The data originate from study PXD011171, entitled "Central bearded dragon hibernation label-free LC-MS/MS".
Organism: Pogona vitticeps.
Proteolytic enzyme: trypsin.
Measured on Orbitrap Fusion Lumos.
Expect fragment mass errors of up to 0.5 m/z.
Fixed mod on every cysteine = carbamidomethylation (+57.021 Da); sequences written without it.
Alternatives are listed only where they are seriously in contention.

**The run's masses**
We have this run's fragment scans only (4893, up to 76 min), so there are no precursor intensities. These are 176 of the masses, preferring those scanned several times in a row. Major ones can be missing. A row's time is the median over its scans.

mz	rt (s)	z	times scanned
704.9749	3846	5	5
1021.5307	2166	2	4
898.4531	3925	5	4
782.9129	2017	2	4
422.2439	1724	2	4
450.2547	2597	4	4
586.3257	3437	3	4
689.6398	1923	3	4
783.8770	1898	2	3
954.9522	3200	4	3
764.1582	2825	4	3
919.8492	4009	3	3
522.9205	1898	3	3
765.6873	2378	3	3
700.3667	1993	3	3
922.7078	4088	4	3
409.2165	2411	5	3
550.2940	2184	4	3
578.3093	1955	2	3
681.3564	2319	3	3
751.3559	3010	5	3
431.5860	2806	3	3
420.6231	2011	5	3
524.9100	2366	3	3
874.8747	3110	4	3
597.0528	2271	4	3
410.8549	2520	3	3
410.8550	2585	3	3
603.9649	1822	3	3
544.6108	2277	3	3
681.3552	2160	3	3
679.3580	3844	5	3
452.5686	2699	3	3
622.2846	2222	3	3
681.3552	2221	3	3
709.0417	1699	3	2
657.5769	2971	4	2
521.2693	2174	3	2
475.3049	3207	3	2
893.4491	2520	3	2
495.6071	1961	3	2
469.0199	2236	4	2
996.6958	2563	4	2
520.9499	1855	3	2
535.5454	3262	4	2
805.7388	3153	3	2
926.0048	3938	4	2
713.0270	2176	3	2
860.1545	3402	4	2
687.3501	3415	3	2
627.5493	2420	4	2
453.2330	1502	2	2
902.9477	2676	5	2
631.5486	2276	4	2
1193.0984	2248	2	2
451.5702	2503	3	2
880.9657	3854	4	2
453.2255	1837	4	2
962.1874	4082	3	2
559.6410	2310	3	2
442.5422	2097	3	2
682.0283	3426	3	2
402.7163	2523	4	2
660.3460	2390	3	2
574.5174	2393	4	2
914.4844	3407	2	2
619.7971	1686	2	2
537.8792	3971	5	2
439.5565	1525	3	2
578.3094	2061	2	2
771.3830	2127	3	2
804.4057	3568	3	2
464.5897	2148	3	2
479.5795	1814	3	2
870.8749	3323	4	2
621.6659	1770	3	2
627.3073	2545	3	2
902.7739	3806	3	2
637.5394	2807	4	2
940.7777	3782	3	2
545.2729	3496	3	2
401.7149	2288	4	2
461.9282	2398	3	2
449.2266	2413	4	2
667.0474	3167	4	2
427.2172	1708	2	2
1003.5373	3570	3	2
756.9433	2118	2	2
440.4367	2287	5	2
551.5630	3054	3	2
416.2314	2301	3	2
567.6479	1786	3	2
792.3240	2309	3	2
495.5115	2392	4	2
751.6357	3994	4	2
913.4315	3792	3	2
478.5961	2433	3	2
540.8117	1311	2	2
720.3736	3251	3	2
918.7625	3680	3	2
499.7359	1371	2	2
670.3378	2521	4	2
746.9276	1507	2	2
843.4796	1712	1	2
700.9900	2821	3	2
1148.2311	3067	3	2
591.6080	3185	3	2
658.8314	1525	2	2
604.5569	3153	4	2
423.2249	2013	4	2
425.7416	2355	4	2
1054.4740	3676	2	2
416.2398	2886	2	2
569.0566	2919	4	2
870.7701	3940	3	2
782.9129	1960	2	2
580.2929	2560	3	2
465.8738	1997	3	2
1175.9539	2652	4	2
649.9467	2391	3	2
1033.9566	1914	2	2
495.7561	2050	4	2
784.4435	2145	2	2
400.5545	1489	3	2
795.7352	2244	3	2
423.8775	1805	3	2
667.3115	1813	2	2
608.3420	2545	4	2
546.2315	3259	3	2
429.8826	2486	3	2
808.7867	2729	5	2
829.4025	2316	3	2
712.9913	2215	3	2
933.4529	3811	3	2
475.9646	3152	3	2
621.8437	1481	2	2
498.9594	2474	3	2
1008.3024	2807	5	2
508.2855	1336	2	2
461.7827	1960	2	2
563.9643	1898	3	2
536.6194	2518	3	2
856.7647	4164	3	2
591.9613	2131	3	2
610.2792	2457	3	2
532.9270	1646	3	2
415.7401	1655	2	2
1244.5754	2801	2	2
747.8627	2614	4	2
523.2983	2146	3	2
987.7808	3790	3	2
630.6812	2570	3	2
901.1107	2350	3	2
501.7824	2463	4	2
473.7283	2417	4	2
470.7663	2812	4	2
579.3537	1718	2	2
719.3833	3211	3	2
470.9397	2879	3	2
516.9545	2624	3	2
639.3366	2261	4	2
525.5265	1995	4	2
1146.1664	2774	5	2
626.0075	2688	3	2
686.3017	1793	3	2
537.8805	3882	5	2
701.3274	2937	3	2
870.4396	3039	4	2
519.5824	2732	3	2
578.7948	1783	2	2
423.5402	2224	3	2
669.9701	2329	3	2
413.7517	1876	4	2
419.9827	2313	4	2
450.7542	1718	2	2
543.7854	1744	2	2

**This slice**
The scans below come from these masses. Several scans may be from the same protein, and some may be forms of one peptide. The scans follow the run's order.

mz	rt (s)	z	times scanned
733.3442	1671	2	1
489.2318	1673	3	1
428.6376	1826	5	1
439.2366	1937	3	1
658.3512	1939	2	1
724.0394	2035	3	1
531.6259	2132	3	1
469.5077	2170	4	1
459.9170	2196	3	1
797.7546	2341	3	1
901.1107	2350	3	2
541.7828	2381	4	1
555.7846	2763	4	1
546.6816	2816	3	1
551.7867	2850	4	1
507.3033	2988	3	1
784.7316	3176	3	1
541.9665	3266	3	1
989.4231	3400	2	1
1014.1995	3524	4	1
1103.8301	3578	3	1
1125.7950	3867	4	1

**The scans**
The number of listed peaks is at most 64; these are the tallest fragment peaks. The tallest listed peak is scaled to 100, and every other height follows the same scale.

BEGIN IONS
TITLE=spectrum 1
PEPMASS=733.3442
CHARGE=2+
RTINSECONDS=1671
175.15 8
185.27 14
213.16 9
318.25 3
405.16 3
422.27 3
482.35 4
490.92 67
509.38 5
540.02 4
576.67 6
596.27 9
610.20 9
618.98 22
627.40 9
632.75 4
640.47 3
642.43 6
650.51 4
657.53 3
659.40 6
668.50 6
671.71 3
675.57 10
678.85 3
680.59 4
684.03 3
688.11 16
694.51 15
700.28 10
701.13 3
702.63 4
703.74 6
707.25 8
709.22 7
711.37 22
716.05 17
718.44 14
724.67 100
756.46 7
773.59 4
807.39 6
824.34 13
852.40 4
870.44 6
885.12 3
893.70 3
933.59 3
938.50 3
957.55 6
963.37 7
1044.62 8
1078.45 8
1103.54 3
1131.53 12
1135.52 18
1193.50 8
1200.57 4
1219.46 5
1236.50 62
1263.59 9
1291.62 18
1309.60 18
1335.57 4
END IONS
Possible peptides:
- LVTGDRNNSSSCR	firm, 99%
Source protein: Gap junction protein (GJA1, A0A6J0TUH9)
Peak identities:
* 175.15 = y1
* 185.27 = a2
* 213.16 = b2
* 405.16 = y3-NH3
* 422.27 = y3
* 490.92 = y8 2+
* 576.67 = y10 2+
* 596.27 = y5
* 627.40 = y11 2+
* 642.43 = b6
* 724.67 = p-H2O 2+
* 756.46 = b7
* 807.39 = y7-NH3
* 824.34 = y7
* 852.40 = b8-H2O
* 870.44 = b8
* 957.55 = b9
* 963.37 = y8-NH3
* 1044.62 = b10
* 1078.45 = y9-NH3
* 1103.54 = a11
* 1131.53 = b11
* 1135.52 = y10-NH3
* 1236.50 = y11-NH3
* 1263.59 = a12
* 1291.62 = b12
* 1335.57 = y12-NH3

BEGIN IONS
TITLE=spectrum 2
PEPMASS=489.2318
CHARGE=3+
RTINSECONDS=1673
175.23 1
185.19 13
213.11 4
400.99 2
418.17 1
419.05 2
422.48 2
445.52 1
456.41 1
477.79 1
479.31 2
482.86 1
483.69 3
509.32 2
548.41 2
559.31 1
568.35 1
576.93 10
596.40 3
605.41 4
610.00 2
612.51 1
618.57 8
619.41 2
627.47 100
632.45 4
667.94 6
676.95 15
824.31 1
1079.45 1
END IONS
Same neutral mass as scan 1, in a different charge state and at about the same time. Shared peaks include scan 1's b2, y5, y10 2+ and y11 2+.
Possible peptides:
- LVTGDRNNSSSCR	firm, 99%
Source protein: Gap junction protein (GJA1, A0A6J0TUH9)
Peak identities:
* 185.19 = a2
* 213.11 = b2
* 483.69 = p-H2O 3+
* 576.93 = y10 2+
* 596.40 = y5
* 618.57 = y11-H2O 2+
* 627.47 = y11 2+
* 667.94 = y12-H2O 2+
* 676.95 = y12 2+

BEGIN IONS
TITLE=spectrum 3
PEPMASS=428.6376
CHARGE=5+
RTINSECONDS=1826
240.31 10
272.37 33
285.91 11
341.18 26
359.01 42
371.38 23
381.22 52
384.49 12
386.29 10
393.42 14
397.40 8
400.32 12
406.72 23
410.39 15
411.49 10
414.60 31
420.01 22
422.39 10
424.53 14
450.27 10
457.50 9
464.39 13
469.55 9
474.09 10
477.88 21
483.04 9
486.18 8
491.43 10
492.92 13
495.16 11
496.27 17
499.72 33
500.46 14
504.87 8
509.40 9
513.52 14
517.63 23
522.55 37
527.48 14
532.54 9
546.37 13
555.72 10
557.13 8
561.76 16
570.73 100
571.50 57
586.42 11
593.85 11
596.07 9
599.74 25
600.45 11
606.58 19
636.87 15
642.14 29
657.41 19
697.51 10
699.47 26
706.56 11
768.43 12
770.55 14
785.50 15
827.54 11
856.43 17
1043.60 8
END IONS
Possible peptides: unknown

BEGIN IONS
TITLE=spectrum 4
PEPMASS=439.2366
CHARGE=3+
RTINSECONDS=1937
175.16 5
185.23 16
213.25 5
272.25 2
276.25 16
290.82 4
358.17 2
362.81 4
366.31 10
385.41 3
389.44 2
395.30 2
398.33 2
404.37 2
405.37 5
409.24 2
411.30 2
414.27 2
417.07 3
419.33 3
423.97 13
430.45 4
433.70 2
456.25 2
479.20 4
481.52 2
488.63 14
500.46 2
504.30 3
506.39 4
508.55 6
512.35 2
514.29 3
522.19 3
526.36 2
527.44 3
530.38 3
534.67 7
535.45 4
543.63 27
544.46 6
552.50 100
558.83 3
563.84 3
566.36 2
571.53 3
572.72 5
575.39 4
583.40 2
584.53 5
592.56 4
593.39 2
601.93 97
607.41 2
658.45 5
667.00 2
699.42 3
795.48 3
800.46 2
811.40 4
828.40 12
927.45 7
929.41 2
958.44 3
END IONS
Possible peptides:
- IVQEDRAVETR	firm, 99%
Source protein: Cytoplasmic dynein 1 heavy chain 1 isoform X1 (DYNC1H1, A0ABM5FBK1)
Peak identities:
* 175.16 = y1
* 185.23 = a2
* 213.25 = b2
* 276.25 = y2
* 366.31 = y6 2+
* 405.37 = y3
* 423.97 = y7 2+
* 488.63 = y8 2+
* 504.30 = y4
* 543.63 = y9-H2O 2+
* 552.50 = y9 2+
* 575.39 = y5
* 601.93 = y10 2+

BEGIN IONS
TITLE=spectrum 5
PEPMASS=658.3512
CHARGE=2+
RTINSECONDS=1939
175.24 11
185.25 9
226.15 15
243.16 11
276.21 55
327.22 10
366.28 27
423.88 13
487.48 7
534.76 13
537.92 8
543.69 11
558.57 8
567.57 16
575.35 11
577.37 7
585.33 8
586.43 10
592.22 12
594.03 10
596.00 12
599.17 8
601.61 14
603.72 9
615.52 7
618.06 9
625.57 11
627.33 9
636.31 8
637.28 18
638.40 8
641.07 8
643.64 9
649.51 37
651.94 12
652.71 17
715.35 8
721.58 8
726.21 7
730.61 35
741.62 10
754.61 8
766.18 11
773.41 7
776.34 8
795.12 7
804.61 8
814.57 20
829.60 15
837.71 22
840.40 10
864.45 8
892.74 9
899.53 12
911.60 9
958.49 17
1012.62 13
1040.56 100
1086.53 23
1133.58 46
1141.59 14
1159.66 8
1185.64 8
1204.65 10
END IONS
Same neutral mass as scan 4, in a different charge state and at about the same time. Recurring here: scan 4's y1, y2, y5, y6 2+ and y7 2+.
Possible peptides:
- IVQEDRAVETR	firm, 99%
Source protein: Cytoplasmic dynein 1 heavy chain 1 isoform X1 (DYNC1H1, A0ABM5FBK1)
Peak identities:
* 175.24 = y1
* 185.25 = a2
* 276.21 = y2
* 366.28 = y6 2+
* 423.88 = y7 2+
* 575.35 = y5
* 585.33 = b5
* 649.51 = p-H2O 2+
* 911.60 = b8
* 958.49 = y8-NH3
* 1040.56 = b9
* 1086.53 = y9-NH3
* 1141.59 = b10
* 1185.64 = y10-NH3

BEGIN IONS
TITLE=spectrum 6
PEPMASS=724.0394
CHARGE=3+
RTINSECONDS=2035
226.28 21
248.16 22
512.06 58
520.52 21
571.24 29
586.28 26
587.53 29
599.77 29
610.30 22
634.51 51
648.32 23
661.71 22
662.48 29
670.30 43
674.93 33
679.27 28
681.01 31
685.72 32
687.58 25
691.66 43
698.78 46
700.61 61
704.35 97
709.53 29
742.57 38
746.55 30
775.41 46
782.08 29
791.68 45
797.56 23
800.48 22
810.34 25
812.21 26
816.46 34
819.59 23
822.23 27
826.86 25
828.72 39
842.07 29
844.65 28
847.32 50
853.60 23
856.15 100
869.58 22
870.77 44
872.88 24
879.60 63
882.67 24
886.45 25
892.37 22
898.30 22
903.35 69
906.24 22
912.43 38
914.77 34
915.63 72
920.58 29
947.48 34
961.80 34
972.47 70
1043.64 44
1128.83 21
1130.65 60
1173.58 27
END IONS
Possible peptides:
- CGSKDNIKHSAGGGNVQIVTK	firm, 99%
Source protein: Microtubule-associated protein (MAP2, A0A6J0SJ26)
Peak identities:
* 248.16 = y2
* 599.77 = b11 2+
* 634.51 = y13 2+
* 685.72 = b14 2+
* 687.58 = y6
* 698.78 = y14 2+
* 742.57 = b15 2+
* 775.41 = b7
* 812.21 = y16 2+
* 856.15 = b17 2+
* 869.58 = y17 2+
* 886.45 = b8-NH3
* 912.43 = b18 2+
* 915.63 = y9
* 972.47 = y10
* 1043.64 = y11
* 1130.65 = y12

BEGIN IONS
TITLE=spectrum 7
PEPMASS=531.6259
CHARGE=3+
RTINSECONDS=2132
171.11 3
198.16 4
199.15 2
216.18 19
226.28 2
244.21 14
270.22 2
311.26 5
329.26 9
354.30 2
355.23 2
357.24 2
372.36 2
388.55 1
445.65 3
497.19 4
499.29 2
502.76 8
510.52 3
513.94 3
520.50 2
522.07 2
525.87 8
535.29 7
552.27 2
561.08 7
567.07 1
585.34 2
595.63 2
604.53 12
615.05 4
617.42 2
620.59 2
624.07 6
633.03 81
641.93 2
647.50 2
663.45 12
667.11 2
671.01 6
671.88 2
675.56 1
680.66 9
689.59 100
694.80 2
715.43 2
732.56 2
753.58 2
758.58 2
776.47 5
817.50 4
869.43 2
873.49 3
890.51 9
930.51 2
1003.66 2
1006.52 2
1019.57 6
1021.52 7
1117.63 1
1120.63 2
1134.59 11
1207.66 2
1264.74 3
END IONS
Possible peptides:
- SKIGSTENIKYQPK	firm, 99%
Source protein: Microtubule-associated protein (MAP2, A0A6J0SJ26)
Peak identities:
* 198.16 = b2-H2O
* 216.18 = b2
* 226.28 = y2-H2O
* 244.21 = y2
* 311.26 = b3-H2O
* 329.26 = b3
* 355.23 = y3-NH3
* 510.52 = y8 2+
* 525.87 = p-H2O 3+
* 535.29 = y4
* 561.08 = y9 2+
* 604.53 = y10 2+
* 633.03 = y11 2+
* 663.45 = y5
* 680.66 = y12-H2O 2+
* 689.59 = y12 2+
* 776.47 = y6
* 817.50 = b8
* 873.49 = y7-NH3
* 890.51 = y7
* 930.51 = b9
* 1019.57 = y8
* 1120.63 = y9
* 1207.66 = y10
* 1264.74 = y11

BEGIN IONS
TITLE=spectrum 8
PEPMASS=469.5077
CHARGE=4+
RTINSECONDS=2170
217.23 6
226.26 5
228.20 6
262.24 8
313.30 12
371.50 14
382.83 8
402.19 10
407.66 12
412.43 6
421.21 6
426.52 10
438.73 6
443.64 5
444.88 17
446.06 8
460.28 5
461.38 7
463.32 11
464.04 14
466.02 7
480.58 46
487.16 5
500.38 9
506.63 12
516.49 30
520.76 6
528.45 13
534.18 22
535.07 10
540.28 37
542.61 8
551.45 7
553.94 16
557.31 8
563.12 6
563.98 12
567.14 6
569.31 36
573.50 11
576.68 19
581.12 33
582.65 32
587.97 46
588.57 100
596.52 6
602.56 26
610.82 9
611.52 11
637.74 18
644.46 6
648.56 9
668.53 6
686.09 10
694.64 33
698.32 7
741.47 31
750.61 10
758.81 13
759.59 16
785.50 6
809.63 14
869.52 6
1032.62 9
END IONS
Possible peptides:
- IGSTENIKYQPKGGQVR	firm, 99%
Source protein: Microtubule-associated protein (MAP2, A0A6J0SJ26)
Peak identities:
* 371.50 = y7 2+
* 402.19 = y3
* 506.63 = y13 3+
* 516.49 = y5
* 540.28 = y14 3+
* 569.31 = y15 3+
* 581.12 = y10 2+
* 602.56 = b6
* 637.74 = y11 2+
* 644.46 = y6
* 694.64 = y12 2+
* 741.47 = y7
* 809.63 = y14 2+
* 869.52 = y8
* 1032.62 = y9

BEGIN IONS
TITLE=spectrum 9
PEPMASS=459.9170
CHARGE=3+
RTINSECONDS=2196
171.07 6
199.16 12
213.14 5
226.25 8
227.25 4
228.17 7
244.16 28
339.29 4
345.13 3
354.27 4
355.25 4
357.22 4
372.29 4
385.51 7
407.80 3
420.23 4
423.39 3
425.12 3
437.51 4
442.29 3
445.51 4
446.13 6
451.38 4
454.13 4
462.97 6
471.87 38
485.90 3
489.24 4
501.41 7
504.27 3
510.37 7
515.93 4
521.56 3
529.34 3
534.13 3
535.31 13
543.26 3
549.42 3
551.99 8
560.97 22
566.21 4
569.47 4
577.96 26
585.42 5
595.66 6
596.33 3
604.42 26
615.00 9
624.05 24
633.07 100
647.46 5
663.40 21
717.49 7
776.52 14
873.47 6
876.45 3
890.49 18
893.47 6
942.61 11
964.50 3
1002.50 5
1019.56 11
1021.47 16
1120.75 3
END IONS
Relative to scan 7, this peptide measures about 215.13 Da lighter. The peaks in common include scan 7's y6, y7, y8, y8 2+, y9, y9 2+, y10 2+ and y11 2+.
Possible peptides:
- IGSTENIKYQPK	firm, 99%
Source protein: Microtubule-associated protein (MAP2, A0A6J0SJ26)
Peak identities:
* 171.07 = b2
* 244.16 = y2
* 354.27 = y3-H2O
* 355.25 = y3-NH3
* 372.29 = y3
* 510.37 = y8 2+
* 535.31 = y4
* 551.99 = y9-H2O 2+
* 560.97 = y9 2+
* 604.42 = y10 2+
* 624.05 = y11-H2O 2+
* 633.07 = y11 2+
* 663.40 = y5
* 776.52 = y6
* 873.47 = y7-NH3
* 890.49 = y7
* 1002.50 = y8-NH3
* 1019.56 = y8
* 1120.75 = y9

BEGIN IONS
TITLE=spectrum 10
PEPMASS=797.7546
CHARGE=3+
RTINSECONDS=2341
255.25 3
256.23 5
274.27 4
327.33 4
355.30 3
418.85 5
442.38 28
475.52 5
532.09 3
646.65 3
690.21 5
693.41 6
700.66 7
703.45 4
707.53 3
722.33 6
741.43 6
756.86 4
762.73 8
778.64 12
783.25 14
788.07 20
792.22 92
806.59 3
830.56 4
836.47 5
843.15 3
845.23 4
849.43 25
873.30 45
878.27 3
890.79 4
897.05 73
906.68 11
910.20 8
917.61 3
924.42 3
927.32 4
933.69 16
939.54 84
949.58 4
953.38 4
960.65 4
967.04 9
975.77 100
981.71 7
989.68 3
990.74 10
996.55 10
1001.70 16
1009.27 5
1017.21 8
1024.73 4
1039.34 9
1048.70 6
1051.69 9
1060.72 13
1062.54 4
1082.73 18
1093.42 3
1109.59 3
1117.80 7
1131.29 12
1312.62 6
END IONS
Possible peptides:
- ARVDHGAEIITQSPGRSSVASPR	firm, 99%
Source protein: Microtubule-associated protein (MAP2, A0A6J0SJ26)
Peak identities:
* 327.33 = b3
* 418.85 = b8 2+
* 442.38 = b4
* 703.45 = y7
* 778.64 = y15 2+
* 836.47 = b8
* 843.15 = y16 2+
* 845.23 = b16 2+
* 949.58 = b9
* 975.77 = y19 2+
* 981.71 = b19 2+
* 996.55 = y10-NH3
* 1017.21 = b20 2+
* 1051.69 = b21-H2O 2+
* 1060.72 = b21 2+
* 1062.54 = b10
* 1082.73 = y21 2+

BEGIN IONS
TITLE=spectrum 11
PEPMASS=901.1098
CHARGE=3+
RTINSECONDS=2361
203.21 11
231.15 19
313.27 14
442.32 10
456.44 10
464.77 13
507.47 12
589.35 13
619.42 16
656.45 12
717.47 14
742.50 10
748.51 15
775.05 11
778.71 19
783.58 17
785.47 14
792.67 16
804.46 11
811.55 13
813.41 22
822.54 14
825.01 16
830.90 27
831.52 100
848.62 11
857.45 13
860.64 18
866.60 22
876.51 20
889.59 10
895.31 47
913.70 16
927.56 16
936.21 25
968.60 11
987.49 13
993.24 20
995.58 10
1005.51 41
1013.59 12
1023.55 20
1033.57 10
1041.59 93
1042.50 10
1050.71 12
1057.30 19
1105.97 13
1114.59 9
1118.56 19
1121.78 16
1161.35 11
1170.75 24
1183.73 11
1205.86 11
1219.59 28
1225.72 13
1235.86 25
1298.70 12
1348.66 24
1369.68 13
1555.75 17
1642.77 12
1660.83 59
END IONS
Possible peptides: no peptide assigned

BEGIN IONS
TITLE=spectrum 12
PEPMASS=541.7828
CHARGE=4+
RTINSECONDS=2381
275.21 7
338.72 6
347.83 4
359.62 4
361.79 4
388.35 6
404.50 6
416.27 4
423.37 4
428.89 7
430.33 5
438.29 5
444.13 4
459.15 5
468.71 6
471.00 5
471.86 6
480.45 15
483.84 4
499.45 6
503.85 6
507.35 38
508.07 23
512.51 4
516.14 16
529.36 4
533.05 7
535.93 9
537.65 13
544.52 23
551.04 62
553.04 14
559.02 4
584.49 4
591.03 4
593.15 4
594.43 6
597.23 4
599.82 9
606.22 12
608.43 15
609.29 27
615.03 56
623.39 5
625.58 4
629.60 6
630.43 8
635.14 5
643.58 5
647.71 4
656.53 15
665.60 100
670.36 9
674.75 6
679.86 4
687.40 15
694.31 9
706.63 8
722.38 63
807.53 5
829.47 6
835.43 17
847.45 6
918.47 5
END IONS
Possible peptides:
- VDHGAEIITQSPGRSSVASPR	firm, 99%
Source protein: Microtubule-associated protein (MAP2, A0A6J0SJ26)
Peak identities:
* 480.45 = b5
* 507.35 = y10 2+
* 529.36 = y5
* 537.65 = p-H2O 4+
* 551.04 = y11 2+
* 609.29 = b6
* 615.03 = y12 2+
* 656.53 = y13-H2O 2+
* 665.60 = y13 2+
* 694.31 = a7
* 722.38 = b7 or y14 2+
* 835.43 = b8
* 918.47 = b9-H2O

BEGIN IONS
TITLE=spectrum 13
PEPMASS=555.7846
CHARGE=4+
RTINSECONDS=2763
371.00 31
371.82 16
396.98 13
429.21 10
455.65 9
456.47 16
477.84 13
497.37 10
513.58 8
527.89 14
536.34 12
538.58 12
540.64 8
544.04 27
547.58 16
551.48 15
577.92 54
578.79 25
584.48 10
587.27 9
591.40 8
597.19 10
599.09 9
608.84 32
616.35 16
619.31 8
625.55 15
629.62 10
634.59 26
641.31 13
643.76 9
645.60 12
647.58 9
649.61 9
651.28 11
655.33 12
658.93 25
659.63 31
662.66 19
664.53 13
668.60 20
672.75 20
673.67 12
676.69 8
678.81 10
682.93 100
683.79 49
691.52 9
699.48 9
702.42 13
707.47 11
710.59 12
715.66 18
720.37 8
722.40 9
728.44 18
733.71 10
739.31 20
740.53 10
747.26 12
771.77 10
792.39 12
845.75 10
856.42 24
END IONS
Possible peptides:
- M[+15.9949]GSGHELQPLTVVDQRPPSR	firm, 99%
Source protein: Gap junction protein (GJA1, A0A6J0TUH9)
Peak identities:
* 371.00 = y6 2+
* 456.47 = y4
* 577.92 = y10 2+
* 584.48 = b11 2+
* 682.93 = y12 2+ or b19 3+
* 728.44 = b7
* 747.26 = y13 2+
* 856.42 = b8

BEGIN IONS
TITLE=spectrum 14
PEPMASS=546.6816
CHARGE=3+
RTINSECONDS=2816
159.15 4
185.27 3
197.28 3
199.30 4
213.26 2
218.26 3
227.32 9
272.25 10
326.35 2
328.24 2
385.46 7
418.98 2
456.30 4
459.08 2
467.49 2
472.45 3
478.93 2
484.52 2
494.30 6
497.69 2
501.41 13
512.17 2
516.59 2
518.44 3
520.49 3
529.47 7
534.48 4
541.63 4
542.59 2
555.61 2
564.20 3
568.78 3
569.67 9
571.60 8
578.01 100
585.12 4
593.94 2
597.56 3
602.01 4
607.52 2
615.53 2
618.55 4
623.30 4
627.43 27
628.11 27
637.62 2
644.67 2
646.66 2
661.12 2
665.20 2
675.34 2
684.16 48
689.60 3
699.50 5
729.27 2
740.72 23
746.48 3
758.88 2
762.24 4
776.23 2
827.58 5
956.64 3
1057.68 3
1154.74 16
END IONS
Possible peptides:
- SAILVPTEKKVAIIR	firm, 99%
Source protein: Microtubule-associated protein (MAP2, A0A6J0SJ26)
Peak identities:
* 159.15 = b2
* 272.25 = b3
* 385.46 = b4
* 472.45 = y4
* 484.52 = b5
* 529.47 = y9 2+
* 534.48 = b10 2+
* 571.60 = y5
* 578.01 = y10 2+
* 627.43 = y11 2+
* 684.16 = y12 2+
* 699.50 = y6
* 740.72 = y13 2+
* 776.23 = y14 2+
* 827.58 = y7
* 956.64 = y8
* 1057.68 = y9
* 1154.74 = y10

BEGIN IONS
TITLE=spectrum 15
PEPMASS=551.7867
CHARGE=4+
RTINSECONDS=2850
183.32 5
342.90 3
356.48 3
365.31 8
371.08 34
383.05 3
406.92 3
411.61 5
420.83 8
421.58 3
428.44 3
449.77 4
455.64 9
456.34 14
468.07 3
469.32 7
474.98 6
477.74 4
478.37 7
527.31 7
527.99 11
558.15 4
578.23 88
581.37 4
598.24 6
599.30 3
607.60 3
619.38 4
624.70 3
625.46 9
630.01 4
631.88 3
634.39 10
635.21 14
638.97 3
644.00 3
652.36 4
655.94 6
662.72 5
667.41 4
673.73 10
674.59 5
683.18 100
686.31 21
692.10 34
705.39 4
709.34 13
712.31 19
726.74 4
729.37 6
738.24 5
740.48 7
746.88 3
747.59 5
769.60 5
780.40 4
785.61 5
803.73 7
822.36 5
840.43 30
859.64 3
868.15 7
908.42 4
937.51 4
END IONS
Relative to scan 13, the neutral mass is about 15.99 Da lighter. Recurring here: scan 13's y4, y6 2+ and y10 2+. Moved by the same mass: scan 13's b7 to 712.31, b8 to 840.43.
Possible peptides:
- MGSGHELQPLTVVDQRPPSR	firm, 99%
Source protein: Gap junction protein (GJA1, A0A6J0TUH9)
Peak identities:
* 371.08 = y6 2+
* 420.83 = b8 2+
* 455.64 = y12 3+
* 456.34 = y4
* 578.23 = y10 2+
* 634.39 = y11 2+
* 683.18 = y12 2+
* 692.10 = y19 3+
* 712.31 = b7
* 740.48 = y6
* 803.73 = y14 2+
* 840.43 = b8
* 868.15 = y15 2+

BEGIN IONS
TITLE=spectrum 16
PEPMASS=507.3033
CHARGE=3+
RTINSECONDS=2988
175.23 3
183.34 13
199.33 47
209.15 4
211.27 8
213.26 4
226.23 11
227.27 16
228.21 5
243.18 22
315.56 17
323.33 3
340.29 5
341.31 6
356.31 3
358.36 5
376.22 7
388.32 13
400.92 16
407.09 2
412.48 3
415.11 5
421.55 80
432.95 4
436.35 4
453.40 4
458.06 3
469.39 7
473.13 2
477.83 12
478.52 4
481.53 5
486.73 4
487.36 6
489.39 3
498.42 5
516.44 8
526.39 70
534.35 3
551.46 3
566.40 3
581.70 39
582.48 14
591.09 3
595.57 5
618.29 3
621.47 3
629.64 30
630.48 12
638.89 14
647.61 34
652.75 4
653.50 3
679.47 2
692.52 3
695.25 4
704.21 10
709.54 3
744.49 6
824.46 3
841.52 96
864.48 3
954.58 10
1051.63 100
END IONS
Possible peptides:
- LINQPLPDLKNVR	firm, 99%
Source protein: Microtubule-associated protein (MAP2, A0A6J0SJ26)
Peak identities:
* 175.23 = y1
* 199.33 = a2
* 227.27 = b2
* 243.18 = y6-H2O 3+ or y6-NH3 3+
* 315.56 = y5 2+
* 323.33 = b3-H2O
* 340.29 = b6 2+
* 341.31 = b3
* 388.32 = y3
* 421.55 = y7 2+
* 469.39 = b4
* 477.83 = y8 2+
* 498.42 = y4-H2O
* 516.44 = y4
* 526.39 = y9 2+
* 566.40 = b5
* 629.64 = y5
* 630.48 = y5 iso1
* 647.61 = y11 2+
* 679.47 = b6
* 704.21 = y12 2+
* 744.49 = y6
* 841.52 = y7
* 954.58 = y8
* 1051.63 = y9

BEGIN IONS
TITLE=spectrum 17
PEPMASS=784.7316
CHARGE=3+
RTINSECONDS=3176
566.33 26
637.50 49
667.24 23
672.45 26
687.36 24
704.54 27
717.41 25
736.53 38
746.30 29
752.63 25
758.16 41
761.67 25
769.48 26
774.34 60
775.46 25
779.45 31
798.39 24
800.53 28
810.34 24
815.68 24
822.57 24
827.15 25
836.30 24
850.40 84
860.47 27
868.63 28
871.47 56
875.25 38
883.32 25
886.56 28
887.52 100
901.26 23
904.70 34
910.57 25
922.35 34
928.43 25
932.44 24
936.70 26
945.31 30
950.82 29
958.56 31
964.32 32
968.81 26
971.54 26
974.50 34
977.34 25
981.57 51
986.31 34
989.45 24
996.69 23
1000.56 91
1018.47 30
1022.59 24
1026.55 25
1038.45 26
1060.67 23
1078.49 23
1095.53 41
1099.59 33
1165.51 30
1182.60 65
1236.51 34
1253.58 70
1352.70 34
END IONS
Possible peptides:
- LSKDASDGLIVASNMNVANAAYK	firm, 99%
Source protein: Thy-1 membrane glycoprotein (THY1, A0ABM5EQD4)
Peak identities:
* 566.33 = y5
* 637.50 = y6
* 717.41 = b7
* 736.53 = y7
* 774.34 = b8
* 775.46 = b8 iso1
* 850.40 = y8
* 887.52 = b9
* 981.57 = y9
* 1000.56 = b10
* 1078.49 = y10-NH3
* 1095.53 = y10
* 1099.59 = b11
* 1165.51 = y11-NH3
* 1182.60 = y11
* 1253.58 = y12
* 1352.70 = y13

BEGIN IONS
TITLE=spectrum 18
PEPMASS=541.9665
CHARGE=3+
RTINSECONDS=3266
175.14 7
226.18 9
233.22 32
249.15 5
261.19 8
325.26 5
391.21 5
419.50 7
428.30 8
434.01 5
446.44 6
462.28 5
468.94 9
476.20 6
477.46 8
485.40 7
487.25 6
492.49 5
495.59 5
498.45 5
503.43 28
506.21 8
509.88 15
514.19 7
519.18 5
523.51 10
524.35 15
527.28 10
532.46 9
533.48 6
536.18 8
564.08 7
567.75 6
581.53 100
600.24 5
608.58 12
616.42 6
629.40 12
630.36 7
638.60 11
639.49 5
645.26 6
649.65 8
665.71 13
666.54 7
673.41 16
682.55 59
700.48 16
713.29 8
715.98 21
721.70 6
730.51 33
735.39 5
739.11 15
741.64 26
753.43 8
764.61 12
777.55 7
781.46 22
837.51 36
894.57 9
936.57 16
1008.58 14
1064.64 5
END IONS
Possible peptides:
- FLSDPQVHAILVER	firm, 99%
Source protein: Cytoplasmic dynein 1 heavy chain 1 isoform X1 (DYNC1H1, A0ABM5FBK1)
Peak identities:
* 175.14 = y1
* 233.22 = a2
* 261.19 = b2
* 419.50 = y7 2+
* 468.94 = y8 2+
* 536.18 = p-H2O 3+
* 581.53 = y10 2+
* 629.40 = y5
* 673.41 = y12-H2O 2+
* 682.55 = y12 2+
* 700.48 = y6
* 739.11 = y13 2+
* 837.51 = y7
* 936.57 = y8
* 1064.64 = y9

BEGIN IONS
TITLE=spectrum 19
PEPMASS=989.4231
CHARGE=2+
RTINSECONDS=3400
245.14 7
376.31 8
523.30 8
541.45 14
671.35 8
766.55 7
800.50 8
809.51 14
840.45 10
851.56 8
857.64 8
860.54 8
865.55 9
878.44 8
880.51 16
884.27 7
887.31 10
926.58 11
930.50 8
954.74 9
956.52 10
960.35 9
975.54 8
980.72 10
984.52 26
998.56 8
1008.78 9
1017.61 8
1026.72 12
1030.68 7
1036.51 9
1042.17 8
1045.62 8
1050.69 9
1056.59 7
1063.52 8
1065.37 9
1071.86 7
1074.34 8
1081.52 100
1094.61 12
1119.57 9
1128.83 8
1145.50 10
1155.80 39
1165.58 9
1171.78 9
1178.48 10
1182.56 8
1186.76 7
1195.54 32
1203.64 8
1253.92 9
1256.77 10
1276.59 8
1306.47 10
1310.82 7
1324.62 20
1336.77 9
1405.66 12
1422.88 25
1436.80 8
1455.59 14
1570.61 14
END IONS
Possible peptides:
- MLYDMENPPSEEYFGR	firm, 99%
Source protein: Lipoma-preferred partner isoform X1 (LPP, A0ABM5G4A4)
Peak identities:
* 245.14 = b2
* 523.30 = b4
* 541.45 = y9 2+
* 671.35 = y5
* 800.50 = y6
* 887.31 = y7
* 980.72 = p-H2O 2+
* 984.52 = y8
* 1063.52 = y9-H2O
* 1074.34 = b9-NH3
* 1081.52 = y9
* 1178.48 = b10
* 1195.54 = y10
* 1324.62 = y11
* 1455.59 = y12
* 1570.61 = y13

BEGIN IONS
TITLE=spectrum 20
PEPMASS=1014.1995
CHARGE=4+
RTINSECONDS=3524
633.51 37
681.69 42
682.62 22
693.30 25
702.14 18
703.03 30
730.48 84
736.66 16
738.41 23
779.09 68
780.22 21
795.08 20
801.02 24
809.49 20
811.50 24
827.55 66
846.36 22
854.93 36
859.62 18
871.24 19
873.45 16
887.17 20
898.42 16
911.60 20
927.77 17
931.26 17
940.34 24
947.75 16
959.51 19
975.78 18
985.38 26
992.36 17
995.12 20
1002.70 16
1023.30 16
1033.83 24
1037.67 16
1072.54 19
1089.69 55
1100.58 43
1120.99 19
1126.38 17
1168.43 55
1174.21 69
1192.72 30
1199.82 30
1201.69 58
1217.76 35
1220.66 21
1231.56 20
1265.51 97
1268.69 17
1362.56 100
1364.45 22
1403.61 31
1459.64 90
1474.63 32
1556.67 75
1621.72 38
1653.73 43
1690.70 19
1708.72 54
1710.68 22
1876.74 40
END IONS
Possible peptides:
- MGDMGPRGALNMGDAFSPAPAGNQGPPPPPPMMGMNMNSR	good, 90%
Source protein: Paraspeckle component 1 (PSPC1, A0A6J0UC87)
Peak identities:
* 633.51 = y11 2+
* 681.69 = y12 2+
* 730.48 = y13 2+
* 779.09 = y14 2+
* 811.50 = b16 2+
* 827.55 = y15 2+
* 854.93 = b17 2+
* 873.45 = b9
* 940.34 = y8
* 1023.30 = b21 2+
* 1072.54 = a11
* 1089.69 = y21 2+
* 1100.58 = b11
* 1168.43 = y10
* 1231.56 = b12
* 1265.51 = y11
* 1362.56 = y12
* 1403.61 = b14
* 1459.64 = y13
* 1474.63 = b15
* 1556.67 = y14
* 1621.72 = b16
* 1653.73 = y15
* 1690.70 = b17-H2O
* 1708.72 = b17
* 1710.68 = y16
* 1876.74 = b19

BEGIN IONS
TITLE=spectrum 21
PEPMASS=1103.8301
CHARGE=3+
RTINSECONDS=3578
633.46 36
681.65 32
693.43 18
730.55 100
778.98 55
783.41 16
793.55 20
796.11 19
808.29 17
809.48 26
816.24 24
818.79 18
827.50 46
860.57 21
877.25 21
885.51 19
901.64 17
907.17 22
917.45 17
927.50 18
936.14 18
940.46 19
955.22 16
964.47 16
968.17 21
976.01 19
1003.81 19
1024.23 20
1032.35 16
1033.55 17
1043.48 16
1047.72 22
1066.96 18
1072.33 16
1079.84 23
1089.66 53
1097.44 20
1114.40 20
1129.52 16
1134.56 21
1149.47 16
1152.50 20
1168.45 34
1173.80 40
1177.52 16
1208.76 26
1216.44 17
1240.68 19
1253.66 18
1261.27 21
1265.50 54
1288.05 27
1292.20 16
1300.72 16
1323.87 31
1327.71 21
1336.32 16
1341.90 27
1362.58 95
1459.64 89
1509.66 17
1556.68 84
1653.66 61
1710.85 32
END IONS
Compared with scan 20, this peptide measures about 744.30 Da lighter. Recurring here: scan 20's y13, y13 2+, y14, y14 2+, y15, y15 2+, y16 and y21 2+. Moved by the same mass: that scan's b17 to 964.47 (b10 here).
Possible peptides:
- GALNMGDAFSPAPAGNQGPPPPPPMMGMNMNSR	good, 90%
Source protein: Paraspeckle component 1 (PSPC1, A0A6J0UC87)
Peak identities:
* 633.46 = y11 2+
* 730.55 = y13 2+
* 778.98 = y14 2+
* 809.48 = y7
* 827.50 = y15 2+
* 877.25 = b9 or b19 2+
* 940.46 = y8
* 964.47 = b10
* 1043.48 = b11-H2O
* 1089.66 = y21 2+
* 1168.45 = y10
* 1173.80 = y23 2+
* 1265.50 = y11
* 1300.72 = b14
* 1336.32 = b28-H2O 2+
* 1362.58 = y12
* 1459.64 = y13
* 1556.68 = y14
* 1653.66 = y15
* 1710.85 = y16

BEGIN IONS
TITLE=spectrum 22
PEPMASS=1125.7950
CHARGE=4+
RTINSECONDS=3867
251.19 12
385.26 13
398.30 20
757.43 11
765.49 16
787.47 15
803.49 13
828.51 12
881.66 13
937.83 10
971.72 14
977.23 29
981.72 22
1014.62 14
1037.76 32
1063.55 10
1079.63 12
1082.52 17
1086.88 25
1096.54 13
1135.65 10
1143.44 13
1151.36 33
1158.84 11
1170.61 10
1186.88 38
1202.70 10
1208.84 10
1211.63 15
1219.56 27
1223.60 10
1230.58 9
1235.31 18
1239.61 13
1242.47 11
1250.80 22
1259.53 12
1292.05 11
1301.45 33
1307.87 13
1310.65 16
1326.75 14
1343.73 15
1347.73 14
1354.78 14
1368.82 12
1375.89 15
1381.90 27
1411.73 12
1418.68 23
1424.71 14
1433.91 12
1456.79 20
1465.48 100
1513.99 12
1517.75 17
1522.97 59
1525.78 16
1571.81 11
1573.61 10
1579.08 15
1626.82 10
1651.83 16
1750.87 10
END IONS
Possible peptides: unknown

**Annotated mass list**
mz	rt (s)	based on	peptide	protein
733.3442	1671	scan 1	LVTGDRNNSSSCR	GJA1
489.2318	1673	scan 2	LVTGDRNNSSSCR	GJA1
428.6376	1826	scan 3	not assigned	-
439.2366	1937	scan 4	IVQEDRAVETR	DYNC1H1
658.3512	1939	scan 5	IVQEDRAVETR	DYNC1H1
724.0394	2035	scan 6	CGSKDNIKHSAGGGNVQIVTK	MAP2
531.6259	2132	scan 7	SKIGSTENIKYQPK	MAP2
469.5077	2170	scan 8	IGSTENIKYQPKGGQVR	MAP2
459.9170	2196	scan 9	IGSTENIKYQPK	MAP2
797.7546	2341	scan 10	ARVDHGAEIITQSPGRSSVASPR	MAP2
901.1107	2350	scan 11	not assigned	-
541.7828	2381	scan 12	VDHGAEIITQSPGRSSVASPR	MAP2
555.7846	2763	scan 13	M[+15.9949]GSGHELQPLTVVDQRPPSR	GJA1
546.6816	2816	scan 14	SAILVPTEKKVAIIR	MAP2
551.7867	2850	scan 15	MGSGHELQPLTVVDQRPPSR	GJA1
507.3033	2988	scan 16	LINQPLPDLKNVR	MAP2
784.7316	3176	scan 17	LSKDASDGLIVASNMNVANAAYK	THY1
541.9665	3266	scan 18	FLSDPQVHAILVER	DYNC1H1
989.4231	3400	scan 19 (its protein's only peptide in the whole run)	MLYDMENPPSEEYFGR	LPP (rests on one peptide)
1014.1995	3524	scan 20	MGDMGPRGALNMGDAFSPAPAGNQGPPPPPPMMGMNMNSR	PSPC1
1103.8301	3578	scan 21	GALNMGDAFSPAPAGNQGPPPPPPMMGMNMNSR	PSPC1
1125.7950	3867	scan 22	not assigned	-

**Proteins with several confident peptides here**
- Scans 1, 2, 13 and 15: 2 peptides of Gap junction protein (GJA1, A0A6J0TUH9). These scans cover residues 287-299 and 347-366 of its 382 residues.
- Scans 4, 5 and 18: 2 peptides of Cytoplasmic dynein 1 heavy chain 1 isoform X1 (DYNC1H1, A0ABM5FBK1). These scans cover residues 79-92 and 1254-1264 of its 4657 residues.
- Scans 6, 7, 8, 9, 10, 12, 14 and 16: 8 peptides of Microtubule-associated protein (MAP2, A0A6J0SJ26). These scans cover residues 1758-1772, 1786-1817, 1832-1852 and 1925-1947 of its 1982 residues.
- Scans 20 and 21: 2 peptides of Paraspeckle component 1 (PSPC1, A0A6J0UC87). These scans cover residues 391-430 of its 524 residues.